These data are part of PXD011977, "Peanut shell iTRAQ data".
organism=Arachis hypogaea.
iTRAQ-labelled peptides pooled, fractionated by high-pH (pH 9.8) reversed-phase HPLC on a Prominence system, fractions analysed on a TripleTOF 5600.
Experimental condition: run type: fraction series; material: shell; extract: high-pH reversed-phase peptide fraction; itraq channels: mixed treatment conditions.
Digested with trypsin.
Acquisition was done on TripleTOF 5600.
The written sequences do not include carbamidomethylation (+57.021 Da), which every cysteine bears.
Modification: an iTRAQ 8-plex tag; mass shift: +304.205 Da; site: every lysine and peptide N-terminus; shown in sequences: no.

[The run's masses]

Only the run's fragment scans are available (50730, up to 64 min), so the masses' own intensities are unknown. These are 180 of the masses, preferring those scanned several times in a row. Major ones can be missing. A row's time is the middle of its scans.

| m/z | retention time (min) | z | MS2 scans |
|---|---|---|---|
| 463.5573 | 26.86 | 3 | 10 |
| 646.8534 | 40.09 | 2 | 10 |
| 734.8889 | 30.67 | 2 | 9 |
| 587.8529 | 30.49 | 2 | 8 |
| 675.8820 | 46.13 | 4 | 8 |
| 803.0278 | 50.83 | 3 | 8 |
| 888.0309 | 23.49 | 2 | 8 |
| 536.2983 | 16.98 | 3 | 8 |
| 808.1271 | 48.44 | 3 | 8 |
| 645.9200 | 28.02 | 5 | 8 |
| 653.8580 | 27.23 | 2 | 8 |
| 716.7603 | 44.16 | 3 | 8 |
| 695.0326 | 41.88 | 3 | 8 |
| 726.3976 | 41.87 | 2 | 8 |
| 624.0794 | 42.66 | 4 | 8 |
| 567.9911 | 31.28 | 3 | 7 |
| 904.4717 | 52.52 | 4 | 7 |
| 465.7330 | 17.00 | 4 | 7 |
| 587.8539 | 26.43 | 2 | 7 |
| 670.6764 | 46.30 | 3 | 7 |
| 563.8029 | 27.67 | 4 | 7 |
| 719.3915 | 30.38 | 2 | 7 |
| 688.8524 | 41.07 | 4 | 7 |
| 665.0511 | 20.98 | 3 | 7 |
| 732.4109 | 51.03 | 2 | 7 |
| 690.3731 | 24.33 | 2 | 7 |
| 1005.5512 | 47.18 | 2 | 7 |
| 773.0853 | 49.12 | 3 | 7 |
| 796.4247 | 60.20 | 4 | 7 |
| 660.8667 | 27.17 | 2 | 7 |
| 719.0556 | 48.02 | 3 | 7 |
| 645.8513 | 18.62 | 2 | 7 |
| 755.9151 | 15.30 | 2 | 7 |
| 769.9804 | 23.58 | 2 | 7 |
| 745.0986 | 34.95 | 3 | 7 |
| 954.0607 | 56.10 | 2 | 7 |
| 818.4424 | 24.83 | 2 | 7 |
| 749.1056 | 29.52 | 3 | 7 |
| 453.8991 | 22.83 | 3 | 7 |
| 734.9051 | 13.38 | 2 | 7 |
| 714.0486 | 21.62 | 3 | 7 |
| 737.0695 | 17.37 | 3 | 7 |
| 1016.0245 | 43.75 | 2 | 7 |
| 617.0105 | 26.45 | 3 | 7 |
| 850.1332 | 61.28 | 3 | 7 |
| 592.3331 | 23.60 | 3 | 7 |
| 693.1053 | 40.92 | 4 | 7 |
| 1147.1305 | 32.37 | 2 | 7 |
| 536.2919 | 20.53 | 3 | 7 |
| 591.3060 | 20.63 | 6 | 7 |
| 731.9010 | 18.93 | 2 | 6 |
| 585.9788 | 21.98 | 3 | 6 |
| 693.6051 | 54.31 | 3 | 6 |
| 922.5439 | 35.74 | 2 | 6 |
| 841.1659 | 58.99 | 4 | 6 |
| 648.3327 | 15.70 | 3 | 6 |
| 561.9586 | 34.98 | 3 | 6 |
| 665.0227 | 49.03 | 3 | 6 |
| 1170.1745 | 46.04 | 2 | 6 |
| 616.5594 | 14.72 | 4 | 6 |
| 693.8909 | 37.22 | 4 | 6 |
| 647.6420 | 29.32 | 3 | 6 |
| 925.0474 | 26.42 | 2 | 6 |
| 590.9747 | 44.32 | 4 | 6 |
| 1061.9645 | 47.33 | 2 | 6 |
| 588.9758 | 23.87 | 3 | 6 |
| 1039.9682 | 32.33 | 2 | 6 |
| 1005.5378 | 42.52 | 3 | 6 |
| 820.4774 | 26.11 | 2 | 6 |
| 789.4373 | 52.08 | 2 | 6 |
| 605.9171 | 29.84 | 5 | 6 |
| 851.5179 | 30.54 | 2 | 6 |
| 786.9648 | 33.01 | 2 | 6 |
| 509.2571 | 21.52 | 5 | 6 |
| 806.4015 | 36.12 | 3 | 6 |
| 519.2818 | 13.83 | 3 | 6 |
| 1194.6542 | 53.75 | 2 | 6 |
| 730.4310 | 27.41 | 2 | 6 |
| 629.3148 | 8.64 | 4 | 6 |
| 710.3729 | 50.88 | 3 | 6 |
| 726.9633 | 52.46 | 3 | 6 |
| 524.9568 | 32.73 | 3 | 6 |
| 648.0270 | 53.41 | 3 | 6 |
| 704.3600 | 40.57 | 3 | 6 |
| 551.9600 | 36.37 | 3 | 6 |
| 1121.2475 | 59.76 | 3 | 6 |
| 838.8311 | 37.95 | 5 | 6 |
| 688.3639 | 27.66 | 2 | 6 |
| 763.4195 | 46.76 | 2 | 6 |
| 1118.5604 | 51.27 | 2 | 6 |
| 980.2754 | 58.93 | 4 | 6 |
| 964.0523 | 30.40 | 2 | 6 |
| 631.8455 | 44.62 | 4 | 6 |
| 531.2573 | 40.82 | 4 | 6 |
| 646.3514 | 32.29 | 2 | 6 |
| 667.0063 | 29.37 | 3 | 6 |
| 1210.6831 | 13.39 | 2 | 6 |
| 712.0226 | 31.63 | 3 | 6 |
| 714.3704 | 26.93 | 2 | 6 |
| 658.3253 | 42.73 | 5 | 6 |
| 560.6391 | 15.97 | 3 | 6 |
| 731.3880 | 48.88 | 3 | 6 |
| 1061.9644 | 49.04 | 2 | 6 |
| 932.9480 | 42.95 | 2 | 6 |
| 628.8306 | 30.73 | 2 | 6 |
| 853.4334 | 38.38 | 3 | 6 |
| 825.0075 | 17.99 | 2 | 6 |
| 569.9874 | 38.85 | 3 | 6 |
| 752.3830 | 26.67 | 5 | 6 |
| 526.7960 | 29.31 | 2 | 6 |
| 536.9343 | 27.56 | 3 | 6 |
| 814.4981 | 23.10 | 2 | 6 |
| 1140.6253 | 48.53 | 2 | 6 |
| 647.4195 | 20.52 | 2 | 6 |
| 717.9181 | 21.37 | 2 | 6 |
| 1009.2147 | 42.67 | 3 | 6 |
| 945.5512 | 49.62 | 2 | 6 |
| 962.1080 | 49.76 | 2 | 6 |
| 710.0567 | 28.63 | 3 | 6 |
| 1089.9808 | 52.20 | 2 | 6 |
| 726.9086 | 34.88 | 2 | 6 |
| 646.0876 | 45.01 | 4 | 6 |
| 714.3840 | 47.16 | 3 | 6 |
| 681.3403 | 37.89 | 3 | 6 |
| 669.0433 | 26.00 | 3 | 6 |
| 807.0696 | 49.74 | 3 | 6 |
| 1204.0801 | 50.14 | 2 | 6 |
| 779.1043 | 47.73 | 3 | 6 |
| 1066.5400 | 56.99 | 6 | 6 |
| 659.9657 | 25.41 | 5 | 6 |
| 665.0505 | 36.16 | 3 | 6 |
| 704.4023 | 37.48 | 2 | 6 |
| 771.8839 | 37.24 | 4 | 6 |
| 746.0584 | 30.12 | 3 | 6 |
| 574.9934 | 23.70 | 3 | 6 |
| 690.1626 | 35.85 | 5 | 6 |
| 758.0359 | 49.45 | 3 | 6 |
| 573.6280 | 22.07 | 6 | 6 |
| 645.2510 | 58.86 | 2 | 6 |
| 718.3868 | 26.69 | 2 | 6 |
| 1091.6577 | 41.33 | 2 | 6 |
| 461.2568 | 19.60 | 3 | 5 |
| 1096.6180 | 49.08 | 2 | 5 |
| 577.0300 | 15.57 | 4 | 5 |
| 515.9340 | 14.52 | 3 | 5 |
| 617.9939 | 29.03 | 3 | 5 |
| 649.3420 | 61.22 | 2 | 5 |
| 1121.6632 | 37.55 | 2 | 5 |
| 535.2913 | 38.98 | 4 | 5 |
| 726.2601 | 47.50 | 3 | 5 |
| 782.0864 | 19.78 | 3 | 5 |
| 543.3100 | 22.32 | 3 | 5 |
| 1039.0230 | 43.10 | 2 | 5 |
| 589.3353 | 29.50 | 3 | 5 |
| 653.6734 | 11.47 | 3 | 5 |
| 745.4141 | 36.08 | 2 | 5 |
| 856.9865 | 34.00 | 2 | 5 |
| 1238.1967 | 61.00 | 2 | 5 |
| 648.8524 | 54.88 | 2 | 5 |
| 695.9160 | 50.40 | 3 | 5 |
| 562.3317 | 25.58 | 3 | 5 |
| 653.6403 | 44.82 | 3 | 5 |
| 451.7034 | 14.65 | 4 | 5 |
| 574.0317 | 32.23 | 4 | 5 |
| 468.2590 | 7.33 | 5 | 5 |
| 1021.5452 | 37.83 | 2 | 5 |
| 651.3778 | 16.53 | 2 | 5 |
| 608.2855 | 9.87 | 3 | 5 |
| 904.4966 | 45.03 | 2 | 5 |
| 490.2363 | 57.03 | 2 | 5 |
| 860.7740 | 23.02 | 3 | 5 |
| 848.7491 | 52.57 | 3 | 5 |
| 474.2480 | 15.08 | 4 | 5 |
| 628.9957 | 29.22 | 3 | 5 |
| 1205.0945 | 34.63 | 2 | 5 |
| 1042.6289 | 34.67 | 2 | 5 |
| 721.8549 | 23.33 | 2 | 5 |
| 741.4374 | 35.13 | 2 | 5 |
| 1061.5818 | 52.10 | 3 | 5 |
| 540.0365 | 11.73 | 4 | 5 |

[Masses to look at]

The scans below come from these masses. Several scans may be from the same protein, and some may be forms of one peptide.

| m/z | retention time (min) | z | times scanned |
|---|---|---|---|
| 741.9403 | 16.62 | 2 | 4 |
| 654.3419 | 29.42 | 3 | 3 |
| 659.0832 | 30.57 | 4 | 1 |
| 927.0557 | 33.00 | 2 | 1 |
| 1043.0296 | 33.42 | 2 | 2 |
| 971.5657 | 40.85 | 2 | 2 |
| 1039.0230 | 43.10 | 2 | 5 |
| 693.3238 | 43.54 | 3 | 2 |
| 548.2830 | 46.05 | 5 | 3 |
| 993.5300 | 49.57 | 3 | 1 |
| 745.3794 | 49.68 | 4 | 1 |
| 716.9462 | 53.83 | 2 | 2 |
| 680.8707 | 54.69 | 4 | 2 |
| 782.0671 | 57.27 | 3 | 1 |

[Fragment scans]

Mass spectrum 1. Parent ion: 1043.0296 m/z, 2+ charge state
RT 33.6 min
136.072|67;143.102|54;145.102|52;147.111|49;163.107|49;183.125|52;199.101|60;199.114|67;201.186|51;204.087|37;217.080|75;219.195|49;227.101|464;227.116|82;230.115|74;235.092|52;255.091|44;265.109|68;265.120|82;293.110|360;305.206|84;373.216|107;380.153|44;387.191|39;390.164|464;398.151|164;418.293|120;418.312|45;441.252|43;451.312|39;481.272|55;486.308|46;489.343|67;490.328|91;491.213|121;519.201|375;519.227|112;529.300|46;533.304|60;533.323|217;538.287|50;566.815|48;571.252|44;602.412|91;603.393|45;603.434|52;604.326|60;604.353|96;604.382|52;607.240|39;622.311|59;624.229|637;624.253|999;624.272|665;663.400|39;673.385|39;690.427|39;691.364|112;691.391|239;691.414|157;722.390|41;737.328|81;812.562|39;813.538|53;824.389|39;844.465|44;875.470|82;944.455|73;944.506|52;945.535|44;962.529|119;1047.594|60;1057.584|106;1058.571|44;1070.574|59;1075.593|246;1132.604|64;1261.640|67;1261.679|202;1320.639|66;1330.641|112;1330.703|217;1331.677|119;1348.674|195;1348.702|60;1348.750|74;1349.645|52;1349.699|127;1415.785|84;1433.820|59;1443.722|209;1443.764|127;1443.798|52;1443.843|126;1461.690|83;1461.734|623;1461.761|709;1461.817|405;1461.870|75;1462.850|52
Call: LDASPSSLGESIPEYES, probability 99%
Identified fragments: {"Imm-Y": 136.072, "y2-H2O": 217.080, "y2": 235.092, "int PEY": 390.164, "y3": 398.151, "b1": 418.293, "int PEYE": 519.201, "b2": 533.323, "b3": 604.353, "y5": 624.253, "b4-H2O": 673.385, "b4": 691.391, "y6": 737.328, "b6": 875.470, "b7-H2O": 944.506, "b7": 962.529, "a8": 1047.594, "b8-H2O": 1057.584, "b8": 1075.593, "b9": 1132.604, "b10": 1261.640, "b11-H2O": 1330.703, "b11": 1348.702, "b12-H2O": 1443.764, "b12": 1461.761}

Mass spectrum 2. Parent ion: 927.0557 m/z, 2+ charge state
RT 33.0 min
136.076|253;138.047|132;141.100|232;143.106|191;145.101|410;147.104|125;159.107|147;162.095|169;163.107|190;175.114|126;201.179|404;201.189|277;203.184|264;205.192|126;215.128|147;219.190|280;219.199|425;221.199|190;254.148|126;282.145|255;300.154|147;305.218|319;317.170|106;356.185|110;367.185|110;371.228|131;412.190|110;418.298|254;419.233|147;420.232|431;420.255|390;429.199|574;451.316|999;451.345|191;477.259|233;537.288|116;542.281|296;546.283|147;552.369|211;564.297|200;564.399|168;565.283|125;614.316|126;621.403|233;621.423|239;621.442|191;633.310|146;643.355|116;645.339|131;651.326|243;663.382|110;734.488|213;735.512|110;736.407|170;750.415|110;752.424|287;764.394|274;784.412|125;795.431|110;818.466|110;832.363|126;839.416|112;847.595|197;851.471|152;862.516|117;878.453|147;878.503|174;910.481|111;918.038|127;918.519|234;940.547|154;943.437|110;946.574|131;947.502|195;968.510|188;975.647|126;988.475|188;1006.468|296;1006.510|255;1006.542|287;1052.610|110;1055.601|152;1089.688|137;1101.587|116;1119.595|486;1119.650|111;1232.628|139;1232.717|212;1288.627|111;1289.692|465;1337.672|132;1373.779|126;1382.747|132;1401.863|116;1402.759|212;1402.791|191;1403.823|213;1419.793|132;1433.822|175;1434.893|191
Call: DGSSINQLLGIK, probability 99%
Identified fragments: {"b1": 420.232, "y1": 451.316, "b2": 477.259, "b3-H2O": 546.283, "b3": 564.297, "y2": 564.399, "y3": 621.423, "b4-H2O": 633.310, "b4": 651.326, "a5": 736.407, "b5": 764.394, "y5": 847.595, "b6": 878.453, "p-H2O 2+": 918.038, "y6": 975.647, "b7": 1006.510, "y7": 1089.688, "b8-H2O": 1101.587, "b8": 1119.595, "b10": 1289.692, "b11": 1402.791}

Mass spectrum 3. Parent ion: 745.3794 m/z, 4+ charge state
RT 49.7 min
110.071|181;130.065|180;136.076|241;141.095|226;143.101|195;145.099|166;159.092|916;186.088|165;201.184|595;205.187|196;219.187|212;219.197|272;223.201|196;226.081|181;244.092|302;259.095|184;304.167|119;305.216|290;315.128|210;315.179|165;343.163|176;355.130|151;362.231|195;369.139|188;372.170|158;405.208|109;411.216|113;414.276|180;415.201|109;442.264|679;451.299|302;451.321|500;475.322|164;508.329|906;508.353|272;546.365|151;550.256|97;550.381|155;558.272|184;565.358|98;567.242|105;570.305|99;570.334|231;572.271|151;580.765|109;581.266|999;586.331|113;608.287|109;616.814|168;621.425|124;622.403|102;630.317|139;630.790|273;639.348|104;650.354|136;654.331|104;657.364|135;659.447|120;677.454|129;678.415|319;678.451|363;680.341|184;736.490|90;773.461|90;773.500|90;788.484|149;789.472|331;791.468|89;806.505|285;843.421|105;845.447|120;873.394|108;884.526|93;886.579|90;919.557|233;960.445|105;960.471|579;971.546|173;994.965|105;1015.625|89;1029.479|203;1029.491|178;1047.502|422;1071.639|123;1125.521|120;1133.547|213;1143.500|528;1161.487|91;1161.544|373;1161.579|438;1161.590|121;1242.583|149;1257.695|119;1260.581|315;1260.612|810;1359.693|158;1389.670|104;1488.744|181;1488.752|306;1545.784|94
Call: HQSSTDSNVVEWANEALQGLGK, probability 99%
Identified fragments: {"Imm-H": 110.071, "Imm-W": 159.092, "tag ion": 305.216, "int ANE": 315.128, "int WAN": 372.170, "a1": 414.276, "int VEW": 415.201, "b1": 442.264, "y1": 451.321, "b2": 570.334, "b8-H2O 2+": 572.271, "b8 2+": 581.266, "y3": 621.425, "b3-H2O": 639.348, "b3": 657.364, "y4": 678.451, "b10 2+": 680.341, "y5-NH3": 789.472, "y5": 806.505, "b5": 845.447, "b6": 960.471, "b15 2+": 994.965, "b7-H2O": 1029.491, "b7": 1047.502, "a8": 1133.547, "b8": 1161.544, "y19 2+": 1161.590, "b9-H2O": 1242.583, "b9": 1260.612, "b10": 1359.693, "b11": 1488.744}

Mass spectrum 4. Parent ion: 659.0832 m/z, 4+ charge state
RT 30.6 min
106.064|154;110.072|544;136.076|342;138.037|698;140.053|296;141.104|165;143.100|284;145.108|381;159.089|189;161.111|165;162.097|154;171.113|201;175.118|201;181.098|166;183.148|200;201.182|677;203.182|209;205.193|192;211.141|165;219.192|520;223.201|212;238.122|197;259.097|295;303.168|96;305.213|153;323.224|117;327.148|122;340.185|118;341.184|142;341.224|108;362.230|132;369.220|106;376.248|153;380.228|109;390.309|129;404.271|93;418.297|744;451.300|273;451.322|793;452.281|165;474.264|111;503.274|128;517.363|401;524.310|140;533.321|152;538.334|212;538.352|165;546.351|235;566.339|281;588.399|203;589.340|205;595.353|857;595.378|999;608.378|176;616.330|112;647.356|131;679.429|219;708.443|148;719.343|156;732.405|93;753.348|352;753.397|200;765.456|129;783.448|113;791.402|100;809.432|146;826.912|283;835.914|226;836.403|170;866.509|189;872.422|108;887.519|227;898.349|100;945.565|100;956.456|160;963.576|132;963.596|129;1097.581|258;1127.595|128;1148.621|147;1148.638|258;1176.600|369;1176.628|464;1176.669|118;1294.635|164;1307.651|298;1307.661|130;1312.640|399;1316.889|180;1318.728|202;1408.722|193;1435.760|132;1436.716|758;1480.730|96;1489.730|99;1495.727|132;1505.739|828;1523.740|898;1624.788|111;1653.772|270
Call: FRPPSASEMESFPTGLGSK, probability 99%
Identified fragments: {"tag ion": 305.213, "y1": 451.322, "b1": 452.281, "y2": 538.352, "y3": 595.378, "b2": 608.378, "y4": 708.443, "b12-H2O 2+": 826.912, "b12 2+": 835.914, "y6": 866.509, "y7-H2O": 945.565, "y16-NH3 2+": 956.456, "y7": 963.576, "a8": 1148.638, "b8": 1176.628, "b9": 1307.661, "a10": 1408.722, "b10": 1436.716, "b11-H2O": 1505.739, "b11": 1523.740, "b12-NH3": 1653.772}

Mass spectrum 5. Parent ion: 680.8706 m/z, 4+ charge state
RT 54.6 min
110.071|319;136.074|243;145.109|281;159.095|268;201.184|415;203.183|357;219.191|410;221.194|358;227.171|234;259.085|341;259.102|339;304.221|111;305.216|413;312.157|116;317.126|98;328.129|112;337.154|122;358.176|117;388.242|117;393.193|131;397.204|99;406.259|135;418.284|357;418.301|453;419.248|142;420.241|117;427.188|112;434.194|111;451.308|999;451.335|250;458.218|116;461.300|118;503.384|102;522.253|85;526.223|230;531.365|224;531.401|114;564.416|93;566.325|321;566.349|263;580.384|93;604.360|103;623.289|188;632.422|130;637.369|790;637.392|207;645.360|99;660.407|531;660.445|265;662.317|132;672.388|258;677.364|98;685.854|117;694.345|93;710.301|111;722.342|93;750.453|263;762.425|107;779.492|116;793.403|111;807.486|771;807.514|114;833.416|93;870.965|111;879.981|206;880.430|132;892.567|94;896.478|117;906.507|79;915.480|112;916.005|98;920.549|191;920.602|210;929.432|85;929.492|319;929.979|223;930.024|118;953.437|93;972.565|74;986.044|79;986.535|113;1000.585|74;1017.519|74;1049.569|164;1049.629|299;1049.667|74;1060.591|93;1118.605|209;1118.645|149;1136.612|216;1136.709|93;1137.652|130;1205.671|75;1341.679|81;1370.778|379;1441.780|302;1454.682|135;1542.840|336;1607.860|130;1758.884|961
Call: LLEFLESPHATTDVLLADK, probability 99%
Identified fragments: {"Imm-H": 110.071, "tag ion": 305.216, "int SPHA": 393.193, "b1": 418.301, "a2": 503.384, "y2": 566.349, "a3": 632.422, "y3": 637.392, "y4": 750.453, "b4": 807.486, "b13-H2O 2+": 870.965, "b13 2+": 879.981, "b14 2+": 929.492, "b15 2+": 986.044, "b6": 1049.629, "b7-H2O": 1118.645, "b9": 1370.778, "b10": 1441.780, "b11": 1542.840}

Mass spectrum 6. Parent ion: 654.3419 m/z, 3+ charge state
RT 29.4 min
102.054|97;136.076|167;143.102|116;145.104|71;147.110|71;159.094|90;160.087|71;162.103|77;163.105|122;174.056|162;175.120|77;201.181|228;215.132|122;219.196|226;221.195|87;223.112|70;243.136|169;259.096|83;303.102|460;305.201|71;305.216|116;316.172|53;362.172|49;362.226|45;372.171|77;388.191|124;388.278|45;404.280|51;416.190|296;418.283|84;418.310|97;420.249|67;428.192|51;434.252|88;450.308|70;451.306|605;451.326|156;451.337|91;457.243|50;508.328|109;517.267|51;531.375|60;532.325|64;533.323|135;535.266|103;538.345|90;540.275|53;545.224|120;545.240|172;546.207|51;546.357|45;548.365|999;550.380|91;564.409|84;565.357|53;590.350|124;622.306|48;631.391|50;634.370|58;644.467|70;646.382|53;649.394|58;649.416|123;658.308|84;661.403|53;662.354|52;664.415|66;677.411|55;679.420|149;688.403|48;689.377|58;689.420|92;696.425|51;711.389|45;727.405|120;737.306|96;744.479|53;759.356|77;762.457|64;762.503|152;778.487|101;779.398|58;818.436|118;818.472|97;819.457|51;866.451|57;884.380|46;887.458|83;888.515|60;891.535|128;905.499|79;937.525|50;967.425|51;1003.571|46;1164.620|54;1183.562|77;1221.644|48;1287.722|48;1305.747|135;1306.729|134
Call: LDGVESYDVDLK, probability 90%
Identified fragments: {"Imm-Y": 136.076, "tag ion": 305.216, "y1": 451.326, "b2": 533.323, "y2": 564.409, "b3": 590.350, "y3": 679.420, "b4": 689.420, "y4": 778.487, "b5": 818.472, "b6": 905.499, "b8": 1183.562}

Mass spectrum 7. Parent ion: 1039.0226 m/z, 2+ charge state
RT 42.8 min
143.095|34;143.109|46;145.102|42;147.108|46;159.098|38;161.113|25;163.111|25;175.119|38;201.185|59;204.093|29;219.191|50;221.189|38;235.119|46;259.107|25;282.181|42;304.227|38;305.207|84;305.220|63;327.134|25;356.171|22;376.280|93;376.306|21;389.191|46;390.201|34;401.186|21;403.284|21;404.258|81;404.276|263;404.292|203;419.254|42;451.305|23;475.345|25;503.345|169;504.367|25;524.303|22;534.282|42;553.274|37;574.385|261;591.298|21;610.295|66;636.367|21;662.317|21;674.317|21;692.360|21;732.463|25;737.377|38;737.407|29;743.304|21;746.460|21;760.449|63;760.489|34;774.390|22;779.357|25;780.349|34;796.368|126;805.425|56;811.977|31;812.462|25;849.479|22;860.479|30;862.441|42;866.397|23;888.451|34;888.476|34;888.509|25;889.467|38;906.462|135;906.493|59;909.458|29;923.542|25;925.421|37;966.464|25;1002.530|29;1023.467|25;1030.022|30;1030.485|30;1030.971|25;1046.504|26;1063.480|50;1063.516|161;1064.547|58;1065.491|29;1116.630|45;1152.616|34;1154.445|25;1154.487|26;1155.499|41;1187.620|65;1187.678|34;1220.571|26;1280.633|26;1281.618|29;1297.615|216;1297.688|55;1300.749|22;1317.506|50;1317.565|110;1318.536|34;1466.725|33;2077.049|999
Call: VVAWYDNEWGYSQR, probability 99%
Identified fragments: {"y1": 175.119, "a1": 376.280, "b1": 404.276, "b2": 503.345, "y4": 553.274, "b3": 574.385, "y5": 610.295, "y11-H2O 2+": 743.304, "y6-NH3": 779.357, "y6": 796.368, "b5": 923.542, "y7": 925.421, "p-H2O 2+": 1030.022, "p-NH3 2+": 1030.485, "b7": 1152.616, "y9": 1154.487, "b8": 1281.618, "y10": 1317.565}

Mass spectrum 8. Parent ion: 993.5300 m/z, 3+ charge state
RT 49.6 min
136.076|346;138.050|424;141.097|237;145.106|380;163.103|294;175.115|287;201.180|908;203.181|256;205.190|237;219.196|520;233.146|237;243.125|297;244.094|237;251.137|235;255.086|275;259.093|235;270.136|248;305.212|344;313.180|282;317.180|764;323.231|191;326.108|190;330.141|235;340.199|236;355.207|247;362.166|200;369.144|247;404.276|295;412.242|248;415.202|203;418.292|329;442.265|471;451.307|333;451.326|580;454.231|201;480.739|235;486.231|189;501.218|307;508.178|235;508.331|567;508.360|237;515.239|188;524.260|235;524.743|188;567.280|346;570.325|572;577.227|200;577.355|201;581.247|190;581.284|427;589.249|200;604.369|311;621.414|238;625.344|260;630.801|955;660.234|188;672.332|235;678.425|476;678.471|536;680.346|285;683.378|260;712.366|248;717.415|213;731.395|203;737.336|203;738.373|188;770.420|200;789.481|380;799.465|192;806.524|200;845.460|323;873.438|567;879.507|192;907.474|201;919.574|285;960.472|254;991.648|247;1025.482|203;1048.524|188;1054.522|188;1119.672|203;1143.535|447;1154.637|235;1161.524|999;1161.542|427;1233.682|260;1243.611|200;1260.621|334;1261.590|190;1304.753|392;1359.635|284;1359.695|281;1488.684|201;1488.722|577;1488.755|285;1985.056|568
Same neutral mass as scan 3, in a different charge state and at about the same time. Recurring here: scan 3's b6, b8, b9, b10, b10 2+, b11, y1 and y3.
Call: HQSSTDSNVVEWANEALQGLGK, probability 99%
Identified fragments: {"tag ion": 305.212, "int VEW": 415.202, "b1": 442.265, "y1": 451.326, "b6 2+": 480.739, "y2": 508.331, "b7-H2O 2+": 515.239, "b7 2+": 524.260, "b2": 570.325, "b8 2+": 581.284, "y3": 621.414, "b9 2+": 630.801, "b10 2+": 680.346, "y5-NH3": 789.481, "b13 2+": 873.438, "y6": 919.574, "b6": 960.472, "y8": 1119.672, "b8-H2O": 1143.535, "b8": 1161.542, "b9": 1260.621, "y10": 1304.753, "b10": 1359.695, "b11": 1488.722}

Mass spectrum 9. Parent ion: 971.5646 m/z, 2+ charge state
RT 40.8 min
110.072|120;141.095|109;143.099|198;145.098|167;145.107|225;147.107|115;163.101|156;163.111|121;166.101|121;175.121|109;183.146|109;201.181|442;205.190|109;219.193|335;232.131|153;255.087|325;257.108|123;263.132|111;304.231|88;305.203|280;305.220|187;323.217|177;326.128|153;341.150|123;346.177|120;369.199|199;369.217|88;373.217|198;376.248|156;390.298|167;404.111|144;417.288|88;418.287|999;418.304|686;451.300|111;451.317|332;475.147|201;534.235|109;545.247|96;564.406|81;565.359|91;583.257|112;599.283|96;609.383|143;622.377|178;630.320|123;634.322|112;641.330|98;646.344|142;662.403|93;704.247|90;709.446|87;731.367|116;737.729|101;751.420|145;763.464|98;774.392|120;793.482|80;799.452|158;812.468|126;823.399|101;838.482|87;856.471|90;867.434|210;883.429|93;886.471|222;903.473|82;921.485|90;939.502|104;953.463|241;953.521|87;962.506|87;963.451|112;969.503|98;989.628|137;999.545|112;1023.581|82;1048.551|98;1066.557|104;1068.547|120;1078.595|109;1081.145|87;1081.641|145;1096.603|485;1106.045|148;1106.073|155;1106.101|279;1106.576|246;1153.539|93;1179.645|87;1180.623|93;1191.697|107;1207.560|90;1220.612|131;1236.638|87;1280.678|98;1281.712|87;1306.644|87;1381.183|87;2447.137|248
Call: LPFTLLSDEGNK, probability 90%
Identified fragments: {"a1": 390.298, "b1": 418.287, "y1": 451.317, "y2": 565.359, "y3": 622.377, "b3": 662.403, "y4": 751.420, "b4": 763.464, "y6": 953.463, "b6": 989.628, "y7-H2O": 1048.551, "y7": 1066.557, "y8": 1179.645, "b8": 1191.697, "y9": 1280.678}

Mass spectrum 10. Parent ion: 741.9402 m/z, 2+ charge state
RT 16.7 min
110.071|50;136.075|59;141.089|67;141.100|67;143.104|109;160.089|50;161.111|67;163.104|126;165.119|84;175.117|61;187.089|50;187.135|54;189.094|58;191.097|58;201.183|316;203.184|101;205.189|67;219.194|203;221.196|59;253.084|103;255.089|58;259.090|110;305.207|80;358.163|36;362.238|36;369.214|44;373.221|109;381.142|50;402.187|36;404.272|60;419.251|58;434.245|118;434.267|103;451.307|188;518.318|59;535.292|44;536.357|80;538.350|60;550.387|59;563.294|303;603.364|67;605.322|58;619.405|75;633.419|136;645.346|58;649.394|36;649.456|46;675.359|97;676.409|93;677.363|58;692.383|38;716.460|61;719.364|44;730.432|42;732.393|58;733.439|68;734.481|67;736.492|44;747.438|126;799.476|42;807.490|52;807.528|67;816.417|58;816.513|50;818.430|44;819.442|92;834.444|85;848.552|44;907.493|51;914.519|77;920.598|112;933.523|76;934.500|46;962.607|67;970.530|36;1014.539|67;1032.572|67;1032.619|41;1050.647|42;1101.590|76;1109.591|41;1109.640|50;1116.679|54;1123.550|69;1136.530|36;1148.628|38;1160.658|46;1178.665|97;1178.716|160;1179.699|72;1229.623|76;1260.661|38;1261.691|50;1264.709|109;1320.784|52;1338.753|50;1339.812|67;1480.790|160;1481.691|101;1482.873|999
Call: EEIASVVK, probability 90%
Identified fragments: {"y5 2+": 404.272, "y2": 550.387, "b2": 563.294, "y3": 649.456, "p-NH3 2+": 733.439, "y4": 736.492, "y5": 807.528, "b5": 834.444, "y6": 920.598, "b6": 933.523, "b7": 1032.572, "y7-NH3": 1032.619}

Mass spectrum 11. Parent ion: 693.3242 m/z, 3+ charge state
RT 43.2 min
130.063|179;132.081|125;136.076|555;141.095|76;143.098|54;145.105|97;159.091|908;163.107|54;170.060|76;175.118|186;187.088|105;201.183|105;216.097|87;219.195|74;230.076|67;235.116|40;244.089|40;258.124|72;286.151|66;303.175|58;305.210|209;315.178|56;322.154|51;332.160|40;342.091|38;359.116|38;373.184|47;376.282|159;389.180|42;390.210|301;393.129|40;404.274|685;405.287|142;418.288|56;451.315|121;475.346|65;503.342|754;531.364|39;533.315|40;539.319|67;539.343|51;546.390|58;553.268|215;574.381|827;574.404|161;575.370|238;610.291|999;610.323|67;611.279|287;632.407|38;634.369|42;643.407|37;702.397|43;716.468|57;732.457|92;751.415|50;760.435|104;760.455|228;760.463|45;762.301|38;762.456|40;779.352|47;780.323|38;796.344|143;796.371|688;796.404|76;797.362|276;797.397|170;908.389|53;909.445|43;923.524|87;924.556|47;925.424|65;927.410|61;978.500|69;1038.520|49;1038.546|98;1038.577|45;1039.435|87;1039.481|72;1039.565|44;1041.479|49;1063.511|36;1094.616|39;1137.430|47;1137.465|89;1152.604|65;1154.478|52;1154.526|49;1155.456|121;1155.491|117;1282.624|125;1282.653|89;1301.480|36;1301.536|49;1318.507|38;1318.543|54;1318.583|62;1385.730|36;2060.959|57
Against scan 7, the neutral mass is about 0.92 Da heavier. The peaks in common include that scan's b2, b3, b5, y1, y4, y5, y6 and y7.
Call: VVAWYDN[+0.9840]EWGYSQR, probability 55%; VVAWYDNEWGYSQR isolated at M+1, probability 40%
Identified fragments for the first candidate: {"Imm-Y": 136.076, "Imm-W": 159.091, "y1": 175.118, "int SQ": 216.097, "int AW": 258.124, "y2-NH3": 286.151, "y2": 303.175, "tag ion": 305.210, "y3-NH3": 373.184, "a1": 376.282, "y3": 390.210, "b1": 404.274, "a2": 475.346, "b2": 503.342, "a3": 546.390, "y4": 553.268, "b3": 574.381, "y5": 610.291, "b4": 760.463, "y6-NH3": 779.352, "y6": 796.371, "y7-NH3": 908.389, "b5": 923.524, "y7": 925.424, "b6": 1038.546, "y9-H2O": 1137.465, "y9": 1155.456, "b8": 1282.624, "y10-NH3": 1301.480, "y10": 1318.543}

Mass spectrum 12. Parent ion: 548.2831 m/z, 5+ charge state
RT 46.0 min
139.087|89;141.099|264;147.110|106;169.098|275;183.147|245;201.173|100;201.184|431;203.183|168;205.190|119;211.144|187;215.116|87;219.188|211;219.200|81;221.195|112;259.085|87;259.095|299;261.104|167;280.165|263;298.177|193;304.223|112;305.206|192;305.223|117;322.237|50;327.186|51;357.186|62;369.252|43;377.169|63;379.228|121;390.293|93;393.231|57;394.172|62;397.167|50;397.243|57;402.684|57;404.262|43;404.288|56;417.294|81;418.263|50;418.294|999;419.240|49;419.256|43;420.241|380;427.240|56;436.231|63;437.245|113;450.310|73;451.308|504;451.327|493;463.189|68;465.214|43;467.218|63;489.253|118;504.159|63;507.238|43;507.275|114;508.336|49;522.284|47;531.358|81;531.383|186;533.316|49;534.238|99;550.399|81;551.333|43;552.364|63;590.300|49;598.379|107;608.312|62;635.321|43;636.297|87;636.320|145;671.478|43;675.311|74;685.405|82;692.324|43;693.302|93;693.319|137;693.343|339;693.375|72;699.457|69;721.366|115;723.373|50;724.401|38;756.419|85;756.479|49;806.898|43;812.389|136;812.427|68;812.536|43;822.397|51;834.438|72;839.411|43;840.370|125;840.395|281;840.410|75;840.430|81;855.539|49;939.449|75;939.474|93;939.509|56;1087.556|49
Call: CVEFANLVPDFFRTGRGEYR, probability 50%; something else, probability 50%
Identified fragments: {"a1": 437.245, "y3": 467.218, "y8-NH3 2+": 489.253, "y10-NH3 2+": 636.320, "b3": 693.343, "a4": 812.427, "b4-H2O": 822.397, "b4": 840.430, "y18 2+": 1087.556}

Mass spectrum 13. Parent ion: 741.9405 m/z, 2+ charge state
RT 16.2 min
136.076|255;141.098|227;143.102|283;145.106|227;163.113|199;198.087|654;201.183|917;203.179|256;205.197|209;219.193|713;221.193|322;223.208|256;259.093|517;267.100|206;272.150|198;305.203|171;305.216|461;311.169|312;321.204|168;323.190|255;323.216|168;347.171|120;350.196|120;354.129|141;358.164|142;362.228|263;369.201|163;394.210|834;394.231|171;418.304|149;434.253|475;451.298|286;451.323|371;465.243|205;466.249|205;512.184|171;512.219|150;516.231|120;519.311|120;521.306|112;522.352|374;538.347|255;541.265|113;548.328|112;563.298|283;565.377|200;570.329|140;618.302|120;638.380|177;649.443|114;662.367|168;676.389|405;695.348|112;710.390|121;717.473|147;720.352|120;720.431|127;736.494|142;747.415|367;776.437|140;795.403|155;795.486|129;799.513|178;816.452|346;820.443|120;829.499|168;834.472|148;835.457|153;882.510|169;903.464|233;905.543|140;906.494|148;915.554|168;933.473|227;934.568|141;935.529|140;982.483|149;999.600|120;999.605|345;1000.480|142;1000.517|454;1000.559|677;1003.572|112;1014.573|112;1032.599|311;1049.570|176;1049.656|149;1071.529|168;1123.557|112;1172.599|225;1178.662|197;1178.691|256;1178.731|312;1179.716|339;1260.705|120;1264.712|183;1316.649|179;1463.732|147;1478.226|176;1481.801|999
The same precursor as scan 10. The peaks in common include that scan's b2, y3 and y4.
Call: EEIASVVK, probability 90%
Identified fragments: {"tag ion": 305.216, "b1": 434.253, "y1": 451.323, "b2": 563.298, "y3": 649.443, "b3": 676.389, "y4": 736.494, "b4": 747.415, "b5-H2O": 816.452, "b7-H2O": 1014.573, "b7": 1032.599, "y7": 1049.656}

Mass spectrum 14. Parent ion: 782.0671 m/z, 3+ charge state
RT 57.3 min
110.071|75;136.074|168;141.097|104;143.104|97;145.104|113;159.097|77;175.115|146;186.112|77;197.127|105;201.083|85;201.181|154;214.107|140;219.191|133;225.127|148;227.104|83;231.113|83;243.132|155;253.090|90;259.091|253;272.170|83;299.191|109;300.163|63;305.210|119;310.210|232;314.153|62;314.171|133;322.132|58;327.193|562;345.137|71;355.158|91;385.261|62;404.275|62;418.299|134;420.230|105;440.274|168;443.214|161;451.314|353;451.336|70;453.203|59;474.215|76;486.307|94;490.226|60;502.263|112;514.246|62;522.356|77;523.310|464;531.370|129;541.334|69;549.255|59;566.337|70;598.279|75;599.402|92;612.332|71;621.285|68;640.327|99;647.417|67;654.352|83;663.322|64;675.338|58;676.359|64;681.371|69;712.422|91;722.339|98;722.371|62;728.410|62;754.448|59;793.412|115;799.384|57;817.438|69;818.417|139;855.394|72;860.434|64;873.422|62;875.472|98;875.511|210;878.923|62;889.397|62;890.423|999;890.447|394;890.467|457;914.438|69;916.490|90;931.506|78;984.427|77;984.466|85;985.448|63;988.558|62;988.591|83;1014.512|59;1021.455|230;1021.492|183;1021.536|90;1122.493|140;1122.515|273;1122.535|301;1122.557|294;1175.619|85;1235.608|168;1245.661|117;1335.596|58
Call: DGYSEQIADALFEITLPR isolated at M+2, probability 40%; DGYSEQ[+0.9840]IADALFEITLPR isolated at M+1, probability 10%; something else, probability 50%
Identified fragments for the first candidate: {"Imm-Y": 136.074, "y2": 272.170, "y3": 385.261, "y4": 486.307, "y5": 599.402, "a3": 612.332, "b3": 640.327, "y7": 875.511, "b6": 984.466, "y8": 988.591, "y11": 1245.661}

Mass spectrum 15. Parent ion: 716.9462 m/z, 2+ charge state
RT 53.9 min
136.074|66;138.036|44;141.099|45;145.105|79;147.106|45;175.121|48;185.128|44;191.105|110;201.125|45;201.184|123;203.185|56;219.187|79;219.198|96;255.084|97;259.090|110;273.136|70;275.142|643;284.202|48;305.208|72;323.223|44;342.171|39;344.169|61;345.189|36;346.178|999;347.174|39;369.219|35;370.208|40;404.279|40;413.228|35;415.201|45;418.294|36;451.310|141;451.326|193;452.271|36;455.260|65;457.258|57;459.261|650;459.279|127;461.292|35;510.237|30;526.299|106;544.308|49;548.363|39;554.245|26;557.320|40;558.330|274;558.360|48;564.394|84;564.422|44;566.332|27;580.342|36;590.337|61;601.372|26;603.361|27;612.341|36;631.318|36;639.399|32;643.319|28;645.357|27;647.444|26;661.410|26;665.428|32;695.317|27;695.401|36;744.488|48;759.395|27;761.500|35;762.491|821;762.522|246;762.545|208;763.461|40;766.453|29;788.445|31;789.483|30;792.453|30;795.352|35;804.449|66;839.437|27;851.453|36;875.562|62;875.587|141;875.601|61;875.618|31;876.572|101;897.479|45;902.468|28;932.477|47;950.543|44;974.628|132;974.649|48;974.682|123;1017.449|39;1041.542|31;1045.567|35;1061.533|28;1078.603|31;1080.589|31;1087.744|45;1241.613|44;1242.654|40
Call: VEGVPVPK, probability 90%
Identified fragments: {"tag ion": 305.208, "b1": 404.279, "y1": 451.326, "y2": 548.363, "b3": 590.337, "y3": 647.444, "y4": 744.488}

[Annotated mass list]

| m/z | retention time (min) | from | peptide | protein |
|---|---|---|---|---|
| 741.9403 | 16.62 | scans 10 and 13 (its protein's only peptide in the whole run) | EEIASVVK | Glycosyltransferase (A0A445EHW0) (rests on one peptide) |
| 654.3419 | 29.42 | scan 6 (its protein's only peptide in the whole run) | LDGVESYDVDLK | Copper transport protein (A0A444XRZ2) (rests on one peptide) |
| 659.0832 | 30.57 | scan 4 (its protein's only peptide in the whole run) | FRPPSASEMESFPTGLGSK | Zinc finger CCCH domain-containing protein (A0A444XUN6) (rests on one peptide) |
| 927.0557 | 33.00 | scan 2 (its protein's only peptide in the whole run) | DGSSINQLLGIK | Uncharacterized protein (A0A445CCY4) (rests on one peptide) |
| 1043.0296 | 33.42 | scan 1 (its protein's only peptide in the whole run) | LDASPSSLGESIPEYES | Plastid lipid-associated protein/fibrillin conserved domain-containing protein (A0A445BMV2) (rests on one peptide) |
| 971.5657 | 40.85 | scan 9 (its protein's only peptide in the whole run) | LPFTLLSDEGNK | Peroxiredoxin Q, chloroplastic (A0A445A145) (rests on one peptide) |
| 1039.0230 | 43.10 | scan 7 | VVAWYDNEWGYSQR | Glyceraldehyde-3-phosphate dehydrogenase (A0A445CD15) |
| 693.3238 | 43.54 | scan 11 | VVAWYDN[+0.9840]EWGYSQR (uncertain) | Glyceraldehyde-3-phosphate dehydrogenase (A0A445CD15) |
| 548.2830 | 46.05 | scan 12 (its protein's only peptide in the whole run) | CVEFANLVPDFFRTGRGEYR (uncertain) | Uncharacterized protein (A0A445DKM6), if the peptide is right (rests on one peptide) |
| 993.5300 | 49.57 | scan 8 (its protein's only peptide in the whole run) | HQSSTDSNVVEWANEALQGLGK | 3-hydroxyisobutyryl-CoA hydrolase (A0A445DXE5) (rests on one peptide) |
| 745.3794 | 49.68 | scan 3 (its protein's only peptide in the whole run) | HQSSTDSNVVEWANEALQGLGK | 3-hydroxyisobutyryl-CoA hydrolase (A0A445DXE5) (rests on one peptide) |
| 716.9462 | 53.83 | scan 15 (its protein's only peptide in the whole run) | VEGVPVPK | Transcription factor (A0A445C1M8) (rests on one peptide) |
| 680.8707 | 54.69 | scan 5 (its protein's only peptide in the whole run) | LLEFLESPHATTDVLLADK | DEK-C domain-containing protein (A0A444XWG3) (rests on one peptide) |
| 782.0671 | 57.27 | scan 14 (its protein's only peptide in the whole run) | DGYSEQIADALFEITLPR isolated at M+2 (only a guess) | glycine--tRNA ligase (A0A445BNJ6), if the peptide is right (rests on one peptide) |